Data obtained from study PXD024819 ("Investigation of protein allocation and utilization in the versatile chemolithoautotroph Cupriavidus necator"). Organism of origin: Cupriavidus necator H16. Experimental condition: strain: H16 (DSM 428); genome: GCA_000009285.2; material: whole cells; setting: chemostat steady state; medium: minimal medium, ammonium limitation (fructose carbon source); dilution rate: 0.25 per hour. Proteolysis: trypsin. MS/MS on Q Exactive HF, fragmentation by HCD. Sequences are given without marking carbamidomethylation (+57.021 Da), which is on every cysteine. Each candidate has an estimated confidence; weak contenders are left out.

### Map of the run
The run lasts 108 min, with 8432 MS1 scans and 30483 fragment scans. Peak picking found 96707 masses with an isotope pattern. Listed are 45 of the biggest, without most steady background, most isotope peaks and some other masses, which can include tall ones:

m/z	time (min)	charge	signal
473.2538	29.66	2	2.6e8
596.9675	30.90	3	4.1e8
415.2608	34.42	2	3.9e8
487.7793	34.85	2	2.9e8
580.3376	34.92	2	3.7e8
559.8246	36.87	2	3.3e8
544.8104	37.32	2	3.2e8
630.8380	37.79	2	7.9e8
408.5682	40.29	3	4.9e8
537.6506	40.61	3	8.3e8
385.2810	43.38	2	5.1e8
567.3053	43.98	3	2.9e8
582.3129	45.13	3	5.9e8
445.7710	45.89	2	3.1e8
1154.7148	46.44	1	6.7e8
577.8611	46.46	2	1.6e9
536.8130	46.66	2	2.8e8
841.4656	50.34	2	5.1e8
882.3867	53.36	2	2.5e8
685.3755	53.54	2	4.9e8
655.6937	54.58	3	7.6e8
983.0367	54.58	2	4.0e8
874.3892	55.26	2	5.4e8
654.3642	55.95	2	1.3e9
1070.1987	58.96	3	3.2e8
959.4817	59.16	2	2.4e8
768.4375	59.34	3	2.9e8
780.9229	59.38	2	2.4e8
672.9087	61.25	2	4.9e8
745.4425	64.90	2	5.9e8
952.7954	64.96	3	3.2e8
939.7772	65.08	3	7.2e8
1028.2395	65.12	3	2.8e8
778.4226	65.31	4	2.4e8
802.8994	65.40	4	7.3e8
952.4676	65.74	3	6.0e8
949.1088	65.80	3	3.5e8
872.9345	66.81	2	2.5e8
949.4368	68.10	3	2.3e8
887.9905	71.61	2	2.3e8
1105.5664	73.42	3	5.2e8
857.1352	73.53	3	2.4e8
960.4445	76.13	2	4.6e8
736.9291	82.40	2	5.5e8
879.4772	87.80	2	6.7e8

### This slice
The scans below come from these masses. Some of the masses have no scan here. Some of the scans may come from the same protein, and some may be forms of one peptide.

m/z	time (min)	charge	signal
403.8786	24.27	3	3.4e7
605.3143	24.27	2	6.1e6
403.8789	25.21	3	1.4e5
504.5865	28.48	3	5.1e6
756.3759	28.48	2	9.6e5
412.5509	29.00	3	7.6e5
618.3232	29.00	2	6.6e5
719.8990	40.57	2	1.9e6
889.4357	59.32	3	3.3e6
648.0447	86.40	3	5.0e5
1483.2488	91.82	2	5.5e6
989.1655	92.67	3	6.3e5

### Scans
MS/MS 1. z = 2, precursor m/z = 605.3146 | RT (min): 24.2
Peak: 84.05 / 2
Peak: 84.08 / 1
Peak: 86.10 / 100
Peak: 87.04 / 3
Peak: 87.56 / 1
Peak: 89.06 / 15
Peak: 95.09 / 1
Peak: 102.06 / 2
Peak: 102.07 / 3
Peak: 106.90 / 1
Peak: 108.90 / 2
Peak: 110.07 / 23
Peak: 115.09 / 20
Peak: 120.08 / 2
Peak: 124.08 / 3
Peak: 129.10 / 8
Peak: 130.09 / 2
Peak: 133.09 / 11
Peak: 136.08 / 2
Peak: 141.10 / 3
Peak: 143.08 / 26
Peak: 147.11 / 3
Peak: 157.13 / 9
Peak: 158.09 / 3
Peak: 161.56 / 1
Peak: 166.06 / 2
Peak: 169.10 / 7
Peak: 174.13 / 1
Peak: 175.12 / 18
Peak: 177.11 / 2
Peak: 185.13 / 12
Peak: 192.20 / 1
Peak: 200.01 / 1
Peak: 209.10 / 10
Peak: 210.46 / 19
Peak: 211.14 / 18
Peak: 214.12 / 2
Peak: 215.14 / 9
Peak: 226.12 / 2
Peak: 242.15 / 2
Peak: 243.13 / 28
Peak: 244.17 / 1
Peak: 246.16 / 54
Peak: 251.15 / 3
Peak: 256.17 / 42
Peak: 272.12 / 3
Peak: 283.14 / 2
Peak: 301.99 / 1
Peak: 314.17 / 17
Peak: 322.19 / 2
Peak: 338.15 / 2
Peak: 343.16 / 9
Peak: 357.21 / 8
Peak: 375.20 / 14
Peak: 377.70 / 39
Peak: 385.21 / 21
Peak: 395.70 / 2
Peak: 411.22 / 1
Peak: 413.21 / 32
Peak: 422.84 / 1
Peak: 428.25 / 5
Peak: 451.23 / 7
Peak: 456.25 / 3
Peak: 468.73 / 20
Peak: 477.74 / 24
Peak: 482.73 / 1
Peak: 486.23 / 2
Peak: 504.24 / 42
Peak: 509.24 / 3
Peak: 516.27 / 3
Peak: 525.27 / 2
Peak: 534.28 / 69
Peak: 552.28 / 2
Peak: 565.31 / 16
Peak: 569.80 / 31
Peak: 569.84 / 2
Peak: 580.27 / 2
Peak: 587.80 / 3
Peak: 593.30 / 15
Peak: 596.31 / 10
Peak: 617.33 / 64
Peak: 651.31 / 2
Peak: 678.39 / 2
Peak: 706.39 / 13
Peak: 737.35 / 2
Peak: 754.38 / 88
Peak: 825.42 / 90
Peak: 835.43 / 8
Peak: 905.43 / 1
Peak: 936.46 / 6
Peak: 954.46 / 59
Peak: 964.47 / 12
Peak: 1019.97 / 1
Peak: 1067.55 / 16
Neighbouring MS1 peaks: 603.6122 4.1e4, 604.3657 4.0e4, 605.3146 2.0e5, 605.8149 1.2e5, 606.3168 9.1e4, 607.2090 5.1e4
Assignment: AALEAHLEEAR
Assignment confidence: secure
Alternatives: nothing close
Source protein: H-NS histone family protein (PHG180, Q7WXF4)
Peak assignments:
- 84.05: E-H2O immonium
- 86.10: L/I immonium
- 102.06: E immonium
- 110.07: H immonium
- 115.09: a2
- 143.08: b2
- 157.13: AL-CO internal
- 158.09: y1-NH3
- 175.12: y1
- 185.13: AL internal
- 209.10: AH internal
- 215.14: LE-CO internal
- 243.13: LE internal
- 246.16: y2
- 251.15: HL internal
- 256.17: b3
- 314.17: ALE internal
- 322.19: AHL internal
- 338.15: EAH internal
- 357.21: a4
- 375.20: y3
- 377.70: y6^2
- 385.21: b4
- 413.21: y7^2
- 428.25: a5
- 451.23: LEAH internal
- 456.25: b5
- 468.73: y8-H2O^2
- 477.74: y8^2
- 486.23: y4-H2O
- 504.24: y4
- 509.24: HLEE internal
- 525.27: y9-H2O^2
- 534.28: y9^2
- 565.31: a6
- 569.80: y10^2
- 593.30: b6
- 596.31: precursor-H2O^2
- 617.33: y5
- 678.39: a7
- 706.39: b7
- 737.35: y6-NH3
- 754.38: y6
- 825.42: y7
- 835.43: b8
- 936.46: y8-H2O
- 954.46: y8
- 964.47: b9
- 1067.55: y9

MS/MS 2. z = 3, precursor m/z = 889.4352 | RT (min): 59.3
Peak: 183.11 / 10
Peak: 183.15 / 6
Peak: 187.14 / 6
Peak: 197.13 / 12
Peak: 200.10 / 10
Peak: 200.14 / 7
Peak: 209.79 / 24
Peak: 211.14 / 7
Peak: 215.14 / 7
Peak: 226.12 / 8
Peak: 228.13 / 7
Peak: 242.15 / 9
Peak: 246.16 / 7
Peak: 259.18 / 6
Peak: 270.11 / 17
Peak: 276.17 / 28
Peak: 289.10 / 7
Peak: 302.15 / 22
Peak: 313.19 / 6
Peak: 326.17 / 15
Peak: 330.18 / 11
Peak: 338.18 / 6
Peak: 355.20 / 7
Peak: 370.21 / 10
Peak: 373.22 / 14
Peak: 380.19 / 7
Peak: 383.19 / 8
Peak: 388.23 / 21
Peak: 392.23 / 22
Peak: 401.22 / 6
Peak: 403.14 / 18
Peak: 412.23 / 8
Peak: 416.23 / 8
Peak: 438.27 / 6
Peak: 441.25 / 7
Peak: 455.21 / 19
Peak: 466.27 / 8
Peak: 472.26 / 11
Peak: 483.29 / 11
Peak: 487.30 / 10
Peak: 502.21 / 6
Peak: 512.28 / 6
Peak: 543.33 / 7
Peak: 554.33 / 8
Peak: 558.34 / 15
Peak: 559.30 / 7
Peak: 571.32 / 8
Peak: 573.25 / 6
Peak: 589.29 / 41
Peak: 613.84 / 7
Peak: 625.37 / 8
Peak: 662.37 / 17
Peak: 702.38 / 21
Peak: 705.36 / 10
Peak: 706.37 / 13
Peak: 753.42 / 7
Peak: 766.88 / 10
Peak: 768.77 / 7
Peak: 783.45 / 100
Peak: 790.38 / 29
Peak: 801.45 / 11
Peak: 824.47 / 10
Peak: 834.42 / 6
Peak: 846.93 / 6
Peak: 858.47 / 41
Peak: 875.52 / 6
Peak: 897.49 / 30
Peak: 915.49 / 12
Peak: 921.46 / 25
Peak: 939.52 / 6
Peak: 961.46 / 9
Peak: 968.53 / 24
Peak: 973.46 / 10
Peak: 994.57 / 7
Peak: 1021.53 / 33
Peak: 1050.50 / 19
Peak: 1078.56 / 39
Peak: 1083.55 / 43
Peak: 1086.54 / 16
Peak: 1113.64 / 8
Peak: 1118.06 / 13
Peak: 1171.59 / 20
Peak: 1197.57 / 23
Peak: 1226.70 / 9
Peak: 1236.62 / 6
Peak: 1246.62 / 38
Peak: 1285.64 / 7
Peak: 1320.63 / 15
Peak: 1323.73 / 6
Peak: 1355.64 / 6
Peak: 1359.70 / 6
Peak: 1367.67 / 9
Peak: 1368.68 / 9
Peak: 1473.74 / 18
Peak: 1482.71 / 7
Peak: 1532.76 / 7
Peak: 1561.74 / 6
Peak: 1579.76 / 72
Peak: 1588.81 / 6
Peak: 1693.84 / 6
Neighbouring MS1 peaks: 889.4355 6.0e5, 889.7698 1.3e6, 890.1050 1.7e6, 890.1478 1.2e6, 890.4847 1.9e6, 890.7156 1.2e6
Assignment: none found

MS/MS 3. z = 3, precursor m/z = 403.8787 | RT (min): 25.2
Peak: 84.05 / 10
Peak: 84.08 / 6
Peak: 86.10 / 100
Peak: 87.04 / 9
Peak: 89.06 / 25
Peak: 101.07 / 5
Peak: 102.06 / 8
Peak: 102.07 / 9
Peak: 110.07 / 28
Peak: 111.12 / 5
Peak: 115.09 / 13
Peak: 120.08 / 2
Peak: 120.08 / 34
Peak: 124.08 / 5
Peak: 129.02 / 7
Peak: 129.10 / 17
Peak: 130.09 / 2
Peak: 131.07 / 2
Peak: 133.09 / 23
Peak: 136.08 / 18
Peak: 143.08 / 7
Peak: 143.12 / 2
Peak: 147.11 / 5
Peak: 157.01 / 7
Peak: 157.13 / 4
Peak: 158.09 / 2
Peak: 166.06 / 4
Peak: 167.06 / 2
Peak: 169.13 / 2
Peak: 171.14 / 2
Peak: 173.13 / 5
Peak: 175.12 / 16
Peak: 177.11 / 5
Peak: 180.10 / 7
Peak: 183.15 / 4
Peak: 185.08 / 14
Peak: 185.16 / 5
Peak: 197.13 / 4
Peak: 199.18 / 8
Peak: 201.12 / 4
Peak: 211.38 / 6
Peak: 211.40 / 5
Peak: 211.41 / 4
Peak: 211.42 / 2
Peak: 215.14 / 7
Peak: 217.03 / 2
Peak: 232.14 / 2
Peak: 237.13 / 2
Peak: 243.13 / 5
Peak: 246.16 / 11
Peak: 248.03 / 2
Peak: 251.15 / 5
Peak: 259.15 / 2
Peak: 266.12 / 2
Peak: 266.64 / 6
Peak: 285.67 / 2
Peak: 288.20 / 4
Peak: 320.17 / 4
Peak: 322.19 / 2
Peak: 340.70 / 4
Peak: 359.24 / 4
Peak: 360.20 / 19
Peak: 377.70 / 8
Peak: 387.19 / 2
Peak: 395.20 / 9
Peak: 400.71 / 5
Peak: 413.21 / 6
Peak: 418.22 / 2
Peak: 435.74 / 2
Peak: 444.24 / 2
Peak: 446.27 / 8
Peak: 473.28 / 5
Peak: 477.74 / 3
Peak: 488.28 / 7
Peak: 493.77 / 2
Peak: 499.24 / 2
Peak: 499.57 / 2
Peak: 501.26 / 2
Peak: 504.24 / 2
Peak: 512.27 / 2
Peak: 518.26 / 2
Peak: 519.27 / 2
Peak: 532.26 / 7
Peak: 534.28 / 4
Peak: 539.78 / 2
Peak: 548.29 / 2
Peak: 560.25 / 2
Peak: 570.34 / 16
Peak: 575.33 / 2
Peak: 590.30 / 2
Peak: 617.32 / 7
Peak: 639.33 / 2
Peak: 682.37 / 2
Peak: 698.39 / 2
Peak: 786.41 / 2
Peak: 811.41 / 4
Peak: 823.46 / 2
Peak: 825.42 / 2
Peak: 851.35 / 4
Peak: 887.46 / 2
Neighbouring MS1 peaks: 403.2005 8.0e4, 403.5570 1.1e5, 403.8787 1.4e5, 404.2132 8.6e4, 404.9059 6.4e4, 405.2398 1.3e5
Same neutral mass as scan 1, in a different charge state. The peaks in common include that scan's y2, y4, y5, y6^2, y7, y7^2, y8^2 and y9^2.
Assignment: AALEAHLEEAR
Assignment confidence: secure
Alternatives: nothing close
Source protein: H-NS histone family protein (PHG180, Q7WXF4)
Peak assignments:
- 84.05: E-H2O immonium
- 86.10: L/I immonium
- 102.06: E immonium
- 110.07: H immonium
- 115.09: a2
- 143.08: b2
- 158.09: y1-NH3
- 175.12: y1
- 246.16: y2
- 322.19: AHL internal
- 377.70: y6^2
- 413.21: y7^2
- 418.22: b8^2
- 477.74: y8^2
- 504.24: y4
- 518.26: b10^2
- 534.28: y9^2
- 617.32: y5
- 825.42: y7
Further peaks fit a co-eluting peptide: IM[Oxidation]IHQPLGGAR (3+), giving y4 360.20, y5 473.28, y6 570.34, b5 639.33, y7 698.39

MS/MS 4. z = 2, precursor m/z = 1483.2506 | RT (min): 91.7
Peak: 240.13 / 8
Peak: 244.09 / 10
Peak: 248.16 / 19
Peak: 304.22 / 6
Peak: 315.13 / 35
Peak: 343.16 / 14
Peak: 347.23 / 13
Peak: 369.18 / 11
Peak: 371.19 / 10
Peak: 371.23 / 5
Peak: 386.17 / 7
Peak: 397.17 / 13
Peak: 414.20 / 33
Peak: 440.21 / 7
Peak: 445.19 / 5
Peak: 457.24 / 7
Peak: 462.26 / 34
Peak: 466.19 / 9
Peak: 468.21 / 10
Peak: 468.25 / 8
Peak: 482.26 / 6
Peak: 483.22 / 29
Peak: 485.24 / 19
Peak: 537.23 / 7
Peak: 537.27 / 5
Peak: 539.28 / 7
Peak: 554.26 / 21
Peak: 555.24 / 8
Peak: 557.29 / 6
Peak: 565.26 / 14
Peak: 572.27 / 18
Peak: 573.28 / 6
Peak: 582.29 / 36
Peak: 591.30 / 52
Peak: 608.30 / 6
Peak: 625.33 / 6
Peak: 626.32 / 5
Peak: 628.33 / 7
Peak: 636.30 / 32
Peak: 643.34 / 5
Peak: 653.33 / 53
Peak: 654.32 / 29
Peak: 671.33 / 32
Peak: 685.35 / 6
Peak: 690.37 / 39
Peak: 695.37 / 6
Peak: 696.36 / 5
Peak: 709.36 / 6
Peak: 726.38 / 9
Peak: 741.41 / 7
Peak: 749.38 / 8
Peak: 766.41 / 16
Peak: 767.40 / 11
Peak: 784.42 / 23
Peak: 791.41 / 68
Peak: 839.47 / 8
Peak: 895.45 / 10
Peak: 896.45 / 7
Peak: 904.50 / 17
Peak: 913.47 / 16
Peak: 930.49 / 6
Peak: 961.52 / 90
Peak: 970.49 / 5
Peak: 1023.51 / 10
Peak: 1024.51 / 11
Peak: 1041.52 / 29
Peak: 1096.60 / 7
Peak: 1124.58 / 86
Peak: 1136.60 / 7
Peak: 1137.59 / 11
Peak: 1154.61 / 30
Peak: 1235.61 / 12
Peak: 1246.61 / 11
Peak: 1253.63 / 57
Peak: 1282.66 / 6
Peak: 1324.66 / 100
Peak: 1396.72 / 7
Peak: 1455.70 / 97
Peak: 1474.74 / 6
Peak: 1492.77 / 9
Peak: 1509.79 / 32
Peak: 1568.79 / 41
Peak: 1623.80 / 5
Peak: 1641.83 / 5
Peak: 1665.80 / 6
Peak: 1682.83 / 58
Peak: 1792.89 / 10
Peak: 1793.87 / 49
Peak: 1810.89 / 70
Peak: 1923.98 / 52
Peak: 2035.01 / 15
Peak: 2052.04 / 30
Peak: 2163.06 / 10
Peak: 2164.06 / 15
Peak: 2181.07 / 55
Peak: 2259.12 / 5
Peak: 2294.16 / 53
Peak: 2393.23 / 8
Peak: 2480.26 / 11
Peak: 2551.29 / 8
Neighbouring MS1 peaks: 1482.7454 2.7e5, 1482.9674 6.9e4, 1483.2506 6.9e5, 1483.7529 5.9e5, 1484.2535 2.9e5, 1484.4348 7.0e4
Assignment: ANEVASVIEQIQNLMAEYGLTVEDVTK isolated at M+1
Assignment confidence: secure
Alternatives: nothing close
Source protein: H-NS histone family protein (PHG180, Q7WXF4)
Peak assignments:
- 244.09: NE internal
- 248.16: y2
- 315.13: b3
- 343.16: NEV internal
- 347.23: y3
- 371.19: IEQ internal
- 371.23: ASVI internal
- 397.17: b4-NH3
- 414.20: b4
- 445.19: TVED internal
- 457.24: a5
- 462.26: y4
- 468.21: b5-NH3
- 485.24: b5
- 554.26: b6-H2O
- 555.24: b6-NH3
- 572.27: b6
- 591.30: y5
- 643.34: a7
- 653.33: b7-H2O
- 654.32: b7-NH3
- 671.33: b7
- 690.37: y6
- 766.41: b8-H2O
- 784.42: b8
- 791.41: y7
- 895.45: b9-H2O
- 904.50: y8
- 913.47: b9
- 961.52: y9
- 1023.51: b10-H2O
- 1041.52: b10
- 1124.58: y10
- 1136.60: b11-H2O
- 1137.59: b11-NH3
- 1154.61: b11
- 1235.61: y11-H2O
- 1253.63: y11
- 1282.66: b12
- 1324.66: y12
- 1396.72: b13
- 1455.70: y13
- 1492.77: b14-NH3
- 1509.79: b14
- 1568.79: y14
- 1623.80: b15-NH3
- 1665.80: y15-NH3
- 1682.83: y15
- 1792.89: y16-H2O
- 1793.87: y16-NH3
- 1810.89: y16
- 1923.98: y17
- 2035.01: y18-NH3
- 2052.04: y18
- 2163.06: y19-H2O
- 2164.06: y19-NH3
- 2181.07: y19
- 2294.16: y20
- 2393.23: y21
- 2480.26: y22
- 2551.29: y23

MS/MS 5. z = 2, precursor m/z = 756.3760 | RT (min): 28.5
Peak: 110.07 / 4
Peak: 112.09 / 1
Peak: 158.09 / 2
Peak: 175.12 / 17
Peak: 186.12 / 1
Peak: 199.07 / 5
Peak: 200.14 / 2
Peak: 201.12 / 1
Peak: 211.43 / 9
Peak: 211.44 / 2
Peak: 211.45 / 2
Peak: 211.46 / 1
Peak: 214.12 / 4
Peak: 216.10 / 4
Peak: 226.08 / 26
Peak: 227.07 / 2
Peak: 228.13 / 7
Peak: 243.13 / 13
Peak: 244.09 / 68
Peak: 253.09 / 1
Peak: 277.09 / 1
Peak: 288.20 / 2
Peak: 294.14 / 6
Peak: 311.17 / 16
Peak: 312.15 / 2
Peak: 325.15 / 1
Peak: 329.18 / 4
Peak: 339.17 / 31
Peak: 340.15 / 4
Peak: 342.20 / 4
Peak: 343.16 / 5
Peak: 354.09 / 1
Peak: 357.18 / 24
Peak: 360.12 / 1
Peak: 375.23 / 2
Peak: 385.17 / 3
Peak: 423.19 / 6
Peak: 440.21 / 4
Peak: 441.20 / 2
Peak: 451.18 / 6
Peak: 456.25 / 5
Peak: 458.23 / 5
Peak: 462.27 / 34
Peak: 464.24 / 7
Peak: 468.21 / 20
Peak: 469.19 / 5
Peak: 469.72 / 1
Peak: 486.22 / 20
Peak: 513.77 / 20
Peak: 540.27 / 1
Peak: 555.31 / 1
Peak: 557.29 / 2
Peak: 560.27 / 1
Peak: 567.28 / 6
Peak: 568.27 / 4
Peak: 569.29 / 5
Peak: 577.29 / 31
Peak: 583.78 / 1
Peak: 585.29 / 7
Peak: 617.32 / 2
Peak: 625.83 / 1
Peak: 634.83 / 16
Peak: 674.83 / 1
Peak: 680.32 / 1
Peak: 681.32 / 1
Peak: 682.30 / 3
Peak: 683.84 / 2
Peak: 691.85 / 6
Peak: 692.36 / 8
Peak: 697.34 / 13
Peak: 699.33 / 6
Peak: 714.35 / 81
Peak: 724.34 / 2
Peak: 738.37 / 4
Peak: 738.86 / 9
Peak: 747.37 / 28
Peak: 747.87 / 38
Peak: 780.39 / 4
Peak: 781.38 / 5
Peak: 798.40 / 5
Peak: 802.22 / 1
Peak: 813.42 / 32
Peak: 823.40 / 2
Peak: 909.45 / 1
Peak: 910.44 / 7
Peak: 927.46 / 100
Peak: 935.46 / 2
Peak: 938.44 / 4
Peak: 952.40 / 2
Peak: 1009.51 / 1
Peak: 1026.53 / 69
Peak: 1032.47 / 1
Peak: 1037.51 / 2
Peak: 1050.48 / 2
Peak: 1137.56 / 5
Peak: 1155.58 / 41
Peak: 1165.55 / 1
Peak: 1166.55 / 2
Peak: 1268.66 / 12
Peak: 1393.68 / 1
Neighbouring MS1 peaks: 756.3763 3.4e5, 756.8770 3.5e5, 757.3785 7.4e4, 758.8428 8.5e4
Assignment: ENLEVNVHDSSLR
Assignment confidence: secure
Alternatives: nothing close
Source protein: Hsp20/alpha crystallin family protein (ibpA2, Q0KBR2)
Peak assignments:
- 110.07: H immonium
- 112.09: R-NH3 immonium
- 158.09: y1-NH3
- 175.12: y1
- 186.12: VN-CO internal
- 200.14: NL-CO internal
- 201.12: SL internal
- 214.12: VN internal
- 216.10: a2
- 226.08: b2-H2O
- 227.07: b2-NH3
- 228.13: NL internal
- 243.13: LE internal
- 244.09: b2
- 253.09: HD internal
- 288.20: y2
- 325.15: EVN-H2O internal
- 329.18: a3
- 339.17: b3-H2O
- 340.15: b3-NH3
- 342.20: LEV internal
- 343.16: EVN internal
- 357.18: b3
- 375.23: y3
- 456.25: NLEV internal
- 458.23: a4
- 462.27: y4
- 464.24: y8^2
- 468.21: b4-H2O
- 469.19: b4-NH3
- 486.22: b4
- 513.77: y9^2
- 557.29: a5
- 560.27: y5-NH3
- 567.28: b5-H2O
- 568.27: b5-NH3
- 569.29: y10-H2O^2
- 577.29: y5
- 585.29: b5
- 625.83: y11-H2O^2
- 634.83: y11^2
- 681.32: b6-H2O
- 682.30: b6-NH3
- 691.85: y12^2
- 692.36: y12^2 13C
- 699.33: b6
- 714.35: y6
- 747.37: precursor-H2O^2
- 747.87: precursor-NH3^2
- 780.39: b7-H2O
- 781.38: b7-NH3
- 798.40: b7
- 813.42: y7
- 909.45: y8-H2O
- 910.44: y8-NH3
- 927.46: y8
- 935.46: b8
- 1009.51: y9-NH3
- 1026.53: y9
- 1032.47: b9-H2O
- 1050.48: b9
- 1137.56: y10-H2O
- 1155.58: y10
- 1268.66: y11

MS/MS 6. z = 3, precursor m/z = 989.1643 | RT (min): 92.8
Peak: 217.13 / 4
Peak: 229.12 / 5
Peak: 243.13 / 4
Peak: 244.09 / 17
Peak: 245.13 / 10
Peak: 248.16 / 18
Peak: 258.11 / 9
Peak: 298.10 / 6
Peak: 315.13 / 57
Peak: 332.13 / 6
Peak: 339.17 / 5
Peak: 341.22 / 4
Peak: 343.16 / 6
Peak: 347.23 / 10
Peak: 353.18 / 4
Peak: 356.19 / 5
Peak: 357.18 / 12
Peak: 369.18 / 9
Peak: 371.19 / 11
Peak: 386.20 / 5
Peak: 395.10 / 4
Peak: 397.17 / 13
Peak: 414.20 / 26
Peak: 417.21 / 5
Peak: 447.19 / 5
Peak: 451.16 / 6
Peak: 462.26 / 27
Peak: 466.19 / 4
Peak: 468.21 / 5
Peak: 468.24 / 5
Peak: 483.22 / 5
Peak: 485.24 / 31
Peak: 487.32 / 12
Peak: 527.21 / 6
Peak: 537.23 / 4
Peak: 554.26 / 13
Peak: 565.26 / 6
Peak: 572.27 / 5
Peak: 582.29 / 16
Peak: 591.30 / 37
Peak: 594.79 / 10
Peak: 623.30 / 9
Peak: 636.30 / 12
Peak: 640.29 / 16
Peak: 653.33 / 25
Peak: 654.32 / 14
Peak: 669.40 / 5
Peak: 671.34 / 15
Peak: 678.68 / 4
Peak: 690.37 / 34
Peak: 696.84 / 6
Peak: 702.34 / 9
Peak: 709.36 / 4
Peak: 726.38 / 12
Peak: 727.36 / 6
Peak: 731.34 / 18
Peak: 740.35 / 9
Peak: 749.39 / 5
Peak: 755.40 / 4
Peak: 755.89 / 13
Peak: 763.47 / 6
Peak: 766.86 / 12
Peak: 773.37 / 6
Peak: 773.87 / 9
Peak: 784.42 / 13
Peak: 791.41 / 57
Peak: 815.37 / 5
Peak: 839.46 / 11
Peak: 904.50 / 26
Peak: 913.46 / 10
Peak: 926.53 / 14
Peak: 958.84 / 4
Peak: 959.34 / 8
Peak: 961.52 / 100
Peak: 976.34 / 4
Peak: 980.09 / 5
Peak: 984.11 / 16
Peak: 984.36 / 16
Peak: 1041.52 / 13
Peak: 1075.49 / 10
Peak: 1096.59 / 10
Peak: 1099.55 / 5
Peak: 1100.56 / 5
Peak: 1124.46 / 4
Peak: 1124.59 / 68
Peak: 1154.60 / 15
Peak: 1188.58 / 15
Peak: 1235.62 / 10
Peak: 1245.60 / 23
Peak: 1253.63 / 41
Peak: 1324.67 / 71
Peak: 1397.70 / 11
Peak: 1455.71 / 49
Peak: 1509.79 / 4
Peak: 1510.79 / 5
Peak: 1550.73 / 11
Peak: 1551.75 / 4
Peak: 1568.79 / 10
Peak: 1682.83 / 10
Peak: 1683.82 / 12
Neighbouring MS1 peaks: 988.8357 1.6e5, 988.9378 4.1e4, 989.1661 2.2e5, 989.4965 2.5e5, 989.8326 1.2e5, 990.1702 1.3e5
Assignment: ANEVASVIEQIQN[Deamidated]LMAEYGLTVEDVTK
Assignment confidence: probable
Alternatives: ANEVASVIEQIQNLMAEYGLTVEDVTK isolated at M+1 (outside chance)
The 1 Da shift has two readings: isotope or deamidation.
Source protein: H-NS histone family protein (PHG180, Q7WXF4)
Peak assignments, taking the likeliest candidate:
- 229.12: EV internal
- 243.13: IE internal
- 244.09: NE internal
- 245.13: LM internal
- 248.16: y2
- 258.11: EQ internal
- 298.10: b3-NH3
- 315.13: b3
- 332.13: MAE internal
- 343.16: NEV internal
- 347.23: y3
- 353.18: IEQ-H2O internal
- 357.18: IQN[Deamidated] internal
- 371.19: IEQ internal
- 386.20: a4
- 397.17: b4-NH3
- 414.20: b4
- 462.26: y4
- 468.21: b5-NH3
- 485.24: b5
- 554.26: b6-H2O
- 572.27: b6
- 591.30: y5
- 653.33: b7-H2O
- 654.32: b7-NH3
- 671.34: b7
- 690.37: y6
- 784.42: b8
- 791.41: y7
- 904.50: y8
- 913.46: b9
- 961.52: y9
- 1041.52: b10
- 1124.59: y10
- 1154.60: b11
- 1235.62: y11-H2O
- 1253.63: y11
- 1324.67: y12
- 1397.70: b13
- 1455.71: y13
- 1510.79: b14
- 1551.75: y14-NH3
- 1568.79: y14
- 1683.82: y15

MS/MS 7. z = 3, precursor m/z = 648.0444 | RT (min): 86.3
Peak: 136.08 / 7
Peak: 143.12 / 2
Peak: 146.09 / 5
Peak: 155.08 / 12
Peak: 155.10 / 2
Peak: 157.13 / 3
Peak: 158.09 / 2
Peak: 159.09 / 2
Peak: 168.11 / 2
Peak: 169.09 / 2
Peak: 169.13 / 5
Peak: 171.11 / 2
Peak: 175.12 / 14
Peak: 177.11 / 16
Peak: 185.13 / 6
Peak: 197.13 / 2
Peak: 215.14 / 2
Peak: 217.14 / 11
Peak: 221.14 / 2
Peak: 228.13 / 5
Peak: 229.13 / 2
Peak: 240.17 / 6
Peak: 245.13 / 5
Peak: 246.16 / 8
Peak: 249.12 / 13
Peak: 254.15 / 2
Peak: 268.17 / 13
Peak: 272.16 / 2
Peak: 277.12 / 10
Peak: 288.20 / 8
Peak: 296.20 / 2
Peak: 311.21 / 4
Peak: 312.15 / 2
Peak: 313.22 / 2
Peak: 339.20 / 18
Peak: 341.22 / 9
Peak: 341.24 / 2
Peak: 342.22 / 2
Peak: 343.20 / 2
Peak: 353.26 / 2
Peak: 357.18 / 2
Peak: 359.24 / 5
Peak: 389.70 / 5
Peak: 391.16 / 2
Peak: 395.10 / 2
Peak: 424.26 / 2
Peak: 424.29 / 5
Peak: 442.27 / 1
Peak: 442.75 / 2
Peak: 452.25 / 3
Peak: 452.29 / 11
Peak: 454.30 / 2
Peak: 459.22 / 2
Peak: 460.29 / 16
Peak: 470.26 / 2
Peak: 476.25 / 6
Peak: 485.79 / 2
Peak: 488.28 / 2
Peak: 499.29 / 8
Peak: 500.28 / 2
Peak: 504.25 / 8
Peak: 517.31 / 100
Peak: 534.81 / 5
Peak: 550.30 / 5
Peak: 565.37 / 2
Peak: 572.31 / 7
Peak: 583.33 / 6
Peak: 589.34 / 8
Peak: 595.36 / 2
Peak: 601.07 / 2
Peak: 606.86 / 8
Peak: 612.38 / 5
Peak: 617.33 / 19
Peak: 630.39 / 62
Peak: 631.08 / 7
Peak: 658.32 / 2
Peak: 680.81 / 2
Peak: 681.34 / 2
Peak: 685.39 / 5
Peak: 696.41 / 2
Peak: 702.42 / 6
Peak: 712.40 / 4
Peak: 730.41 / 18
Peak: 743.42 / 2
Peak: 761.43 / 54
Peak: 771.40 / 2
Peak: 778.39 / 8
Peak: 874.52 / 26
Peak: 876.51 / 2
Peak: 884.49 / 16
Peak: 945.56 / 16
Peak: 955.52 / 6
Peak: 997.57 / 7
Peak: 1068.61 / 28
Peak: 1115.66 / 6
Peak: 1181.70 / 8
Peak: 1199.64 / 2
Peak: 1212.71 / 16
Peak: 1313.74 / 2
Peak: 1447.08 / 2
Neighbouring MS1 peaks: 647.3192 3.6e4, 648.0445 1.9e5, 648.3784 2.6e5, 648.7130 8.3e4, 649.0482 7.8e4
Assignment: FEGGLILPGLALMLGTLAR
Assignment confidence: secure
Alternatives: nothing close
Source protein: Type III pantothenate kinase (coaX, Q0KFD3)
Peak assignments:
- 143.12: GL-CO internal
- 155.08: PG internal
- 157.13: LA-CO internal
- 158.09: y1-NH3
- 171.11: GL internal
- 175.12: y1
- 185.13: LA internal
- 197.13: TL-H2O internal
- 215.14: TL internal
- 217.14: LM-CO internal
- 228.13: GGL internal
- 229.13: y2-NH3
- 245.13: LM internal
- 246.16: y2
- 249.12: a2
- 254.15: LGT-H2O internal
- 268.17: LPG internal
- 272.16: LGT internal
- 277.12: b2
- 339.20: PGLA internal
- 341.22: GGLI internal
- 342.22: y3-NH3
- 343.20: GTLA internal
- 357.18: EGGL internal
- 359.24: y3
- 391.16: b4
- 442.27: y4-H2O
- 452.29: PGLAL internal
- 460.29: y4
- 476.25: a5
- 500.28: y5-NH3
- 504.25: b5
- 517.31: y5
- 589.34: a6
- 606.86: y12^2
- 612.38: y6-H2O
- 617.33: b6
- 630.39: y6
- 702.42: a7
- 712.40: b7-H2O
- 730.41: b7
- 743.42: y7-H2O
- 761.43: y7
- 874.52: y8
- 884.49: b9
- 945.56: y9
- 997.57: b10
- 1068.61: b11
- 1115.66: y11
- 1181.70: b12
- 1212.71: y12

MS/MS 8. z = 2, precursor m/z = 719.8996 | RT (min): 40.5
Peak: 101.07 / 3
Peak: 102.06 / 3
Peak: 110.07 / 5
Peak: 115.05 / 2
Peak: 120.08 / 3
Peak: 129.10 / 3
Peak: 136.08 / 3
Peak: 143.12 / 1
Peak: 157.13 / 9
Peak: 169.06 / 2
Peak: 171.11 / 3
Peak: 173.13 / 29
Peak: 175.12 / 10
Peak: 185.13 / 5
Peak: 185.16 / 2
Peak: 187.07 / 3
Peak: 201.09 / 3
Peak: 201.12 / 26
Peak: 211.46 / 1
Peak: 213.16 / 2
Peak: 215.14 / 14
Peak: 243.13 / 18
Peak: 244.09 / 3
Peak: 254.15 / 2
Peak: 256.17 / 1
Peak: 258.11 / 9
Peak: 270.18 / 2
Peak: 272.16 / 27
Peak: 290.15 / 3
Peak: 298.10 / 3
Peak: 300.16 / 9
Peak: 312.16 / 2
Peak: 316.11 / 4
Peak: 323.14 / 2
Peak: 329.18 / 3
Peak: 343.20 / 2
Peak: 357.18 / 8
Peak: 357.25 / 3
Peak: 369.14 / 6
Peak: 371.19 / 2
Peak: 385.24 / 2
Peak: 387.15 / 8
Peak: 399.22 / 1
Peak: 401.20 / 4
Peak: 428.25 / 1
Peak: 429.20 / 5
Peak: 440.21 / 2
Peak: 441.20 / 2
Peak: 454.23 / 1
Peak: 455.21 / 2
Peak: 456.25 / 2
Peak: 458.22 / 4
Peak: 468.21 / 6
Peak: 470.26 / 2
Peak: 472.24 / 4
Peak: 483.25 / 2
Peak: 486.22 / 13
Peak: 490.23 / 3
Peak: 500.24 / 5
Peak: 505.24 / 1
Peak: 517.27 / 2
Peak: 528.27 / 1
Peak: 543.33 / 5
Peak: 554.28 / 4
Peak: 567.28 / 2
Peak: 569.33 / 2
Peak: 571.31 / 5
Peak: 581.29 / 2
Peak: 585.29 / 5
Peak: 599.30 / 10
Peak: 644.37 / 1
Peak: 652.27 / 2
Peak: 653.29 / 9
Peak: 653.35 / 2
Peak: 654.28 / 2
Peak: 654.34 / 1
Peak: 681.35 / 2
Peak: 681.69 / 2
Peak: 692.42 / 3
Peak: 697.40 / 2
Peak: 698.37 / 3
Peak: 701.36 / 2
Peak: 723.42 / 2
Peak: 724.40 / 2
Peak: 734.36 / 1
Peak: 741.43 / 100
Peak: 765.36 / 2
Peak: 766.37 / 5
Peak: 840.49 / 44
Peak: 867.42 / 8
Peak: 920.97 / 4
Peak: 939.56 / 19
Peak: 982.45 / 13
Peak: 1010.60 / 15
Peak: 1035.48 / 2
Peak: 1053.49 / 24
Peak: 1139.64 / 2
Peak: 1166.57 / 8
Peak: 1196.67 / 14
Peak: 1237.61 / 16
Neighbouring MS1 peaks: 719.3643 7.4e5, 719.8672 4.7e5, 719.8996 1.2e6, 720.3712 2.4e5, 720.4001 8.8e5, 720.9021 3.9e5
Assignment: IEGEAVVPTPASLR
Assignment confidence: secure
Alternatives: nothing close
Source protein: Hsp20/alpha crystallin family protein (ibpA2, Q0KBR2)
Peak assignments:
- 102.06: E immonium
- 143.12: AV-CO internal
- 169.06: EG-H2O internal
- 171.11: AV internal
- 175.12: y1
- 187.07: EG internal
- 201.09: EA internal
- 215.14: a2
- 243.13: b2
- 258.11: GEA internal
- 270.18: AVV internal
- 272.16: a3
- 298.10: EGE-H2O internal
- 300.16: b3
- 316.11: EGE internal
- 357.18: GEAV internal
- 387.15: EGEA internal
- 399.22: EAVV internal
- 401.20: a4
- 429.20: b4
- 454.23: PTPAS internal
- 472.24: a5
- 500.24: b5
- 543.33: y5
- 581.29: b6-H2O
- 599.30: b6
- 644.37: y6
- 698.37: b7
- 723.42: y7-H2O
- 724.40: y7-NH3
- 741.43: y7
- 840.49: y8
- 939.56: y9
- 1010.60: y10
- 1139.64: y11
- 1196.67: y12
Further peaks fit a co-eluting peptide: TVAIADTIYAEDR (2+), giving b2 201.12, y2 290.15, b4 385.24, y4 490.23, b6 571.31, y5 653.29, y6 766.37, y7 867.42, y8 982.45, y9 1053.49, y10 1166.57, y11 1237.61

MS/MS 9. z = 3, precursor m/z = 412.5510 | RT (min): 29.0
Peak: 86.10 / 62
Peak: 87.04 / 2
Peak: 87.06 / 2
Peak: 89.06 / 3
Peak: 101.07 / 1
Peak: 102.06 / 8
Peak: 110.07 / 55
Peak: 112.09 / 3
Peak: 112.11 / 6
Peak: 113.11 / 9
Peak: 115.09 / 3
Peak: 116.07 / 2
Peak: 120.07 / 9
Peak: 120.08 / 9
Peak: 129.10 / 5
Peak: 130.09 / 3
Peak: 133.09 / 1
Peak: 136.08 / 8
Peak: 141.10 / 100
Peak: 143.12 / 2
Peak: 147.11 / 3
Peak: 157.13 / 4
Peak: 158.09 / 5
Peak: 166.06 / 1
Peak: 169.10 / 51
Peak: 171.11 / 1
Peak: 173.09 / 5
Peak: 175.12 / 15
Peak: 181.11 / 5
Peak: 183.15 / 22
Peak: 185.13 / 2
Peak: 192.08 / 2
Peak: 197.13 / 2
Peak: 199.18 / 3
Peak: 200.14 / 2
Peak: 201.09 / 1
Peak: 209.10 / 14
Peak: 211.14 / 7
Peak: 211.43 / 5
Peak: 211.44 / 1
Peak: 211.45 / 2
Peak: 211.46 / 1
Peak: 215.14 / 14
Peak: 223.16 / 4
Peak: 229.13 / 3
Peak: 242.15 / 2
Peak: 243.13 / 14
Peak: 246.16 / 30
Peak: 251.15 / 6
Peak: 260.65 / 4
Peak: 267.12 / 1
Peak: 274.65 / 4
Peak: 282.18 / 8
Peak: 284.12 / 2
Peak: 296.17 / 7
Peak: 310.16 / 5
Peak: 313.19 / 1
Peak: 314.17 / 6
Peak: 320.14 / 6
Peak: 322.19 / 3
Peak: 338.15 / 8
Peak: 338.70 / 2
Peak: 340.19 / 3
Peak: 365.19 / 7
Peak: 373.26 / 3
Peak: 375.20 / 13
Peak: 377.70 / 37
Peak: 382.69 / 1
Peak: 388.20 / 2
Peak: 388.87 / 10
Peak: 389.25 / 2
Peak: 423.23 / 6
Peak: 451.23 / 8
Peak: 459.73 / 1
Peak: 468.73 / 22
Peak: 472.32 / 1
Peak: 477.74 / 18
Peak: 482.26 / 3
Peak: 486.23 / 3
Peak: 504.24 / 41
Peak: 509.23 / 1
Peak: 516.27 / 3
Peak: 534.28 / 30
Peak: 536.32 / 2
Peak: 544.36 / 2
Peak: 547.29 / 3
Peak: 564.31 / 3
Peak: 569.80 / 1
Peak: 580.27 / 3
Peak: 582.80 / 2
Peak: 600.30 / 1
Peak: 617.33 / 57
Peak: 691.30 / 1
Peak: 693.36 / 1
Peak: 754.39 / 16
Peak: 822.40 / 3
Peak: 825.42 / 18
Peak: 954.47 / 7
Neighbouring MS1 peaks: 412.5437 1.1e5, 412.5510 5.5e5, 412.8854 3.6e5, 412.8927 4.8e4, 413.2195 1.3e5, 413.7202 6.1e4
Relative to scan 1, the neutral mass is about 26.02 Da heavier. Recurring here: scan 1's y5, y6, y6^2, y7, y8, y8^2, y9^2 and y10^2. Shifted by that mass: that scan's b2 to 169.10, b3 to 282.18, b5 to 482.26.
Assignment: [Delta:H(2)C(2)]-AALEAHLEEAR
Assignment confidence: probable
Alternatives: nothing close
Source protein: H-NS histone family protein (PHG180, Q7WXF4)
Peak assignments:
- 86.10: L/I immonium
- 102.06: E immonium
- 110.07: H immonium
- 112.09: R-NH3 immonium
- 141.10: a2
- 157.13: AL-CO internal
- 158.09: y1-NH3
- 169.10: b2
- 173.09: EA-CO internal
- 175.12: y1
- 181.11: AH-CO internal
- 185.13: AL internal
- 201.09: EA internal
- 209.10: AH internal
- 215.14: LE-CO internal
- 223.16: HL-CO internal
- 229.13: y2-NH3
- 243.13: LE internal
- 246.16: y2
- 251.15: HL internal
- 282.18: b3
- 310.16: b6^2
- 314.17: ALE internal
- 320.14: EAH-H2O internal
- 322.19: AHL internal
- 338.15: EAH internal
- 375.20: y3
- 377.70: y6^2
- 451.23: LEAH internal
- 468.73: y8-H2O^2
- 477.74: y8^2
- 482.26: b5
- 486.23: y4-H2O
- 504.24: y4
- 534.28: y9^2
- 569.80: y10^2
- 600.30: y5-NH3
- 617.33: y5
- 754.39: y6
- 825.42: y7
- 954.47: y8

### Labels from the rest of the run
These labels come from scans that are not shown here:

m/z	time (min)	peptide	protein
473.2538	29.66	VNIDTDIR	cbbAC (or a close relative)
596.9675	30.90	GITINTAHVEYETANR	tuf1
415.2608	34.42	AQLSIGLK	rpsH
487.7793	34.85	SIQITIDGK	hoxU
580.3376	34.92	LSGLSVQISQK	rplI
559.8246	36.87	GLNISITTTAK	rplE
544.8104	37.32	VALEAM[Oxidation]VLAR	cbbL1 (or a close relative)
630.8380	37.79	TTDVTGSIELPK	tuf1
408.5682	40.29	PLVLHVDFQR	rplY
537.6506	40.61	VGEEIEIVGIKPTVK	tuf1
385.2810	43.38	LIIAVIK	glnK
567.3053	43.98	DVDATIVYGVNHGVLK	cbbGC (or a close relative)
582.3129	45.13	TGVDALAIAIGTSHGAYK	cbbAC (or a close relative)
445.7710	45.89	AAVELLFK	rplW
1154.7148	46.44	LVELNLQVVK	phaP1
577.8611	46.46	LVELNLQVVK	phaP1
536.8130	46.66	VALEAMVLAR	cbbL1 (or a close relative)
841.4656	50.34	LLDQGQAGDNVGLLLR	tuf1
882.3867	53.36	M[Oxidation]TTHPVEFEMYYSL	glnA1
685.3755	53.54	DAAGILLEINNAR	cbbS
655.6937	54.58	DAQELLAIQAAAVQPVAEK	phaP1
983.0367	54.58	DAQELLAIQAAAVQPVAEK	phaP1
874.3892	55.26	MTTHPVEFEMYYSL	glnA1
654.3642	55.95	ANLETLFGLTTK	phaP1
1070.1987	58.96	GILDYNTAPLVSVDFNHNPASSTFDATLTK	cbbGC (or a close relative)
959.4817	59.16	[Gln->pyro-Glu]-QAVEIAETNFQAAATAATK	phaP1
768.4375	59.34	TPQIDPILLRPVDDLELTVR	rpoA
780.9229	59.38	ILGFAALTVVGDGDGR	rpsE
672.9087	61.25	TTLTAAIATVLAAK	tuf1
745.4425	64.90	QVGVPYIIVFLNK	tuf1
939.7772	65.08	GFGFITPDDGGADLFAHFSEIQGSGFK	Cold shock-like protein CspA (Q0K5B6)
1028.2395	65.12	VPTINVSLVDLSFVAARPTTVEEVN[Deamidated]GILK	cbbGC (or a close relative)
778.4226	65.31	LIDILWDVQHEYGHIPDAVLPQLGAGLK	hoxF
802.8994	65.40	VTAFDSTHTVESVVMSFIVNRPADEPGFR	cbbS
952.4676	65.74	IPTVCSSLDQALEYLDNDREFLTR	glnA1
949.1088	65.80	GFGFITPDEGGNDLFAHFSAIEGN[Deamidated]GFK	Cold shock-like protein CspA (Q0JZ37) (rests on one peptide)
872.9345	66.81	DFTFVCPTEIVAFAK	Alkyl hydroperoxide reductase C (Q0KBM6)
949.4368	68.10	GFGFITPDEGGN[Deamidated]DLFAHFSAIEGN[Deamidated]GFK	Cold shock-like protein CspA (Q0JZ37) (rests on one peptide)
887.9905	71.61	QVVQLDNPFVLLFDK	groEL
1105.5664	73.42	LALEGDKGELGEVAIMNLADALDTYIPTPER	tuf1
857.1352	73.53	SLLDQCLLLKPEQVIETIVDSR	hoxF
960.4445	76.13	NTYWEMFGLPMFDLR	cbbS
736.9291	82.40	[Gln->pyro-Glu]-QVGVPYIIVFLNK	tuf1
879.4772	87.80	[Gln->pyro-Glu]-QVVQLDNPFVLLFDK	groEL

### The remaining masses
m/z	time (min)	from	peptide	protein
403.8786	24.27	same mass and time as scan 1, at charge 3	AALEAHLEEAR	PHG180
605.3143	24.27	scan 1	AALEAHLEEAR	PHG180
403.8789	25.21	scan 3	AALEAHLEEAR	PHG180
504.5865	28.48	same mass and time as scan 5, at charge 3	ENLEVNVHDSSLR	ibpA2
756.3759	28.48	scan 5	ENLEVNVHDSSLR	ibpA2
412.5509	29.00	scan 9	[Delta:H(2)C(2)]-AALEAHLEEAR	PHG180
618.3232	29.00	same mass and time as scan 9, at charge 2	[Delta:H(2)C(2)]-AALEAHLEEAR	PHG180
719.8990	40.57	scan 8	IEGEAVVPTPASLR	ibpA2
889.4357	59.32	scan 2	not assigned	-
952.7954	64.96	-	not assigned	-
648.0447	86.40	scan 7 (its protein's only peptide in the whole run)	FEGGLILPGLALMLGTLAR	coaX (rests on one peptide)
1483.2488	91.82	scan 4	ANEVASVIEQIQNLMAEYGLTVEDVTK isolated at M+1	PHG180
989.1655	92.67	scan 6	ANEVASVIEQIQN[Deamidated]LMAEYGLTVEDVTK	PHG180

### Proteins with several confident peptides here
- Scans 1, 3, 4, 6 and 9: 2 peptides of H-NS histone family protein (PHG180, Q7WXF4). These scans cover residues 12-49 of its 103 residues.
- Scans 5 and 8: 2 peptides of Hsp20/alpha crystallin family protein (ibpA2, Q0KBR2). These scans cover residues 60-86 of its 141 residues.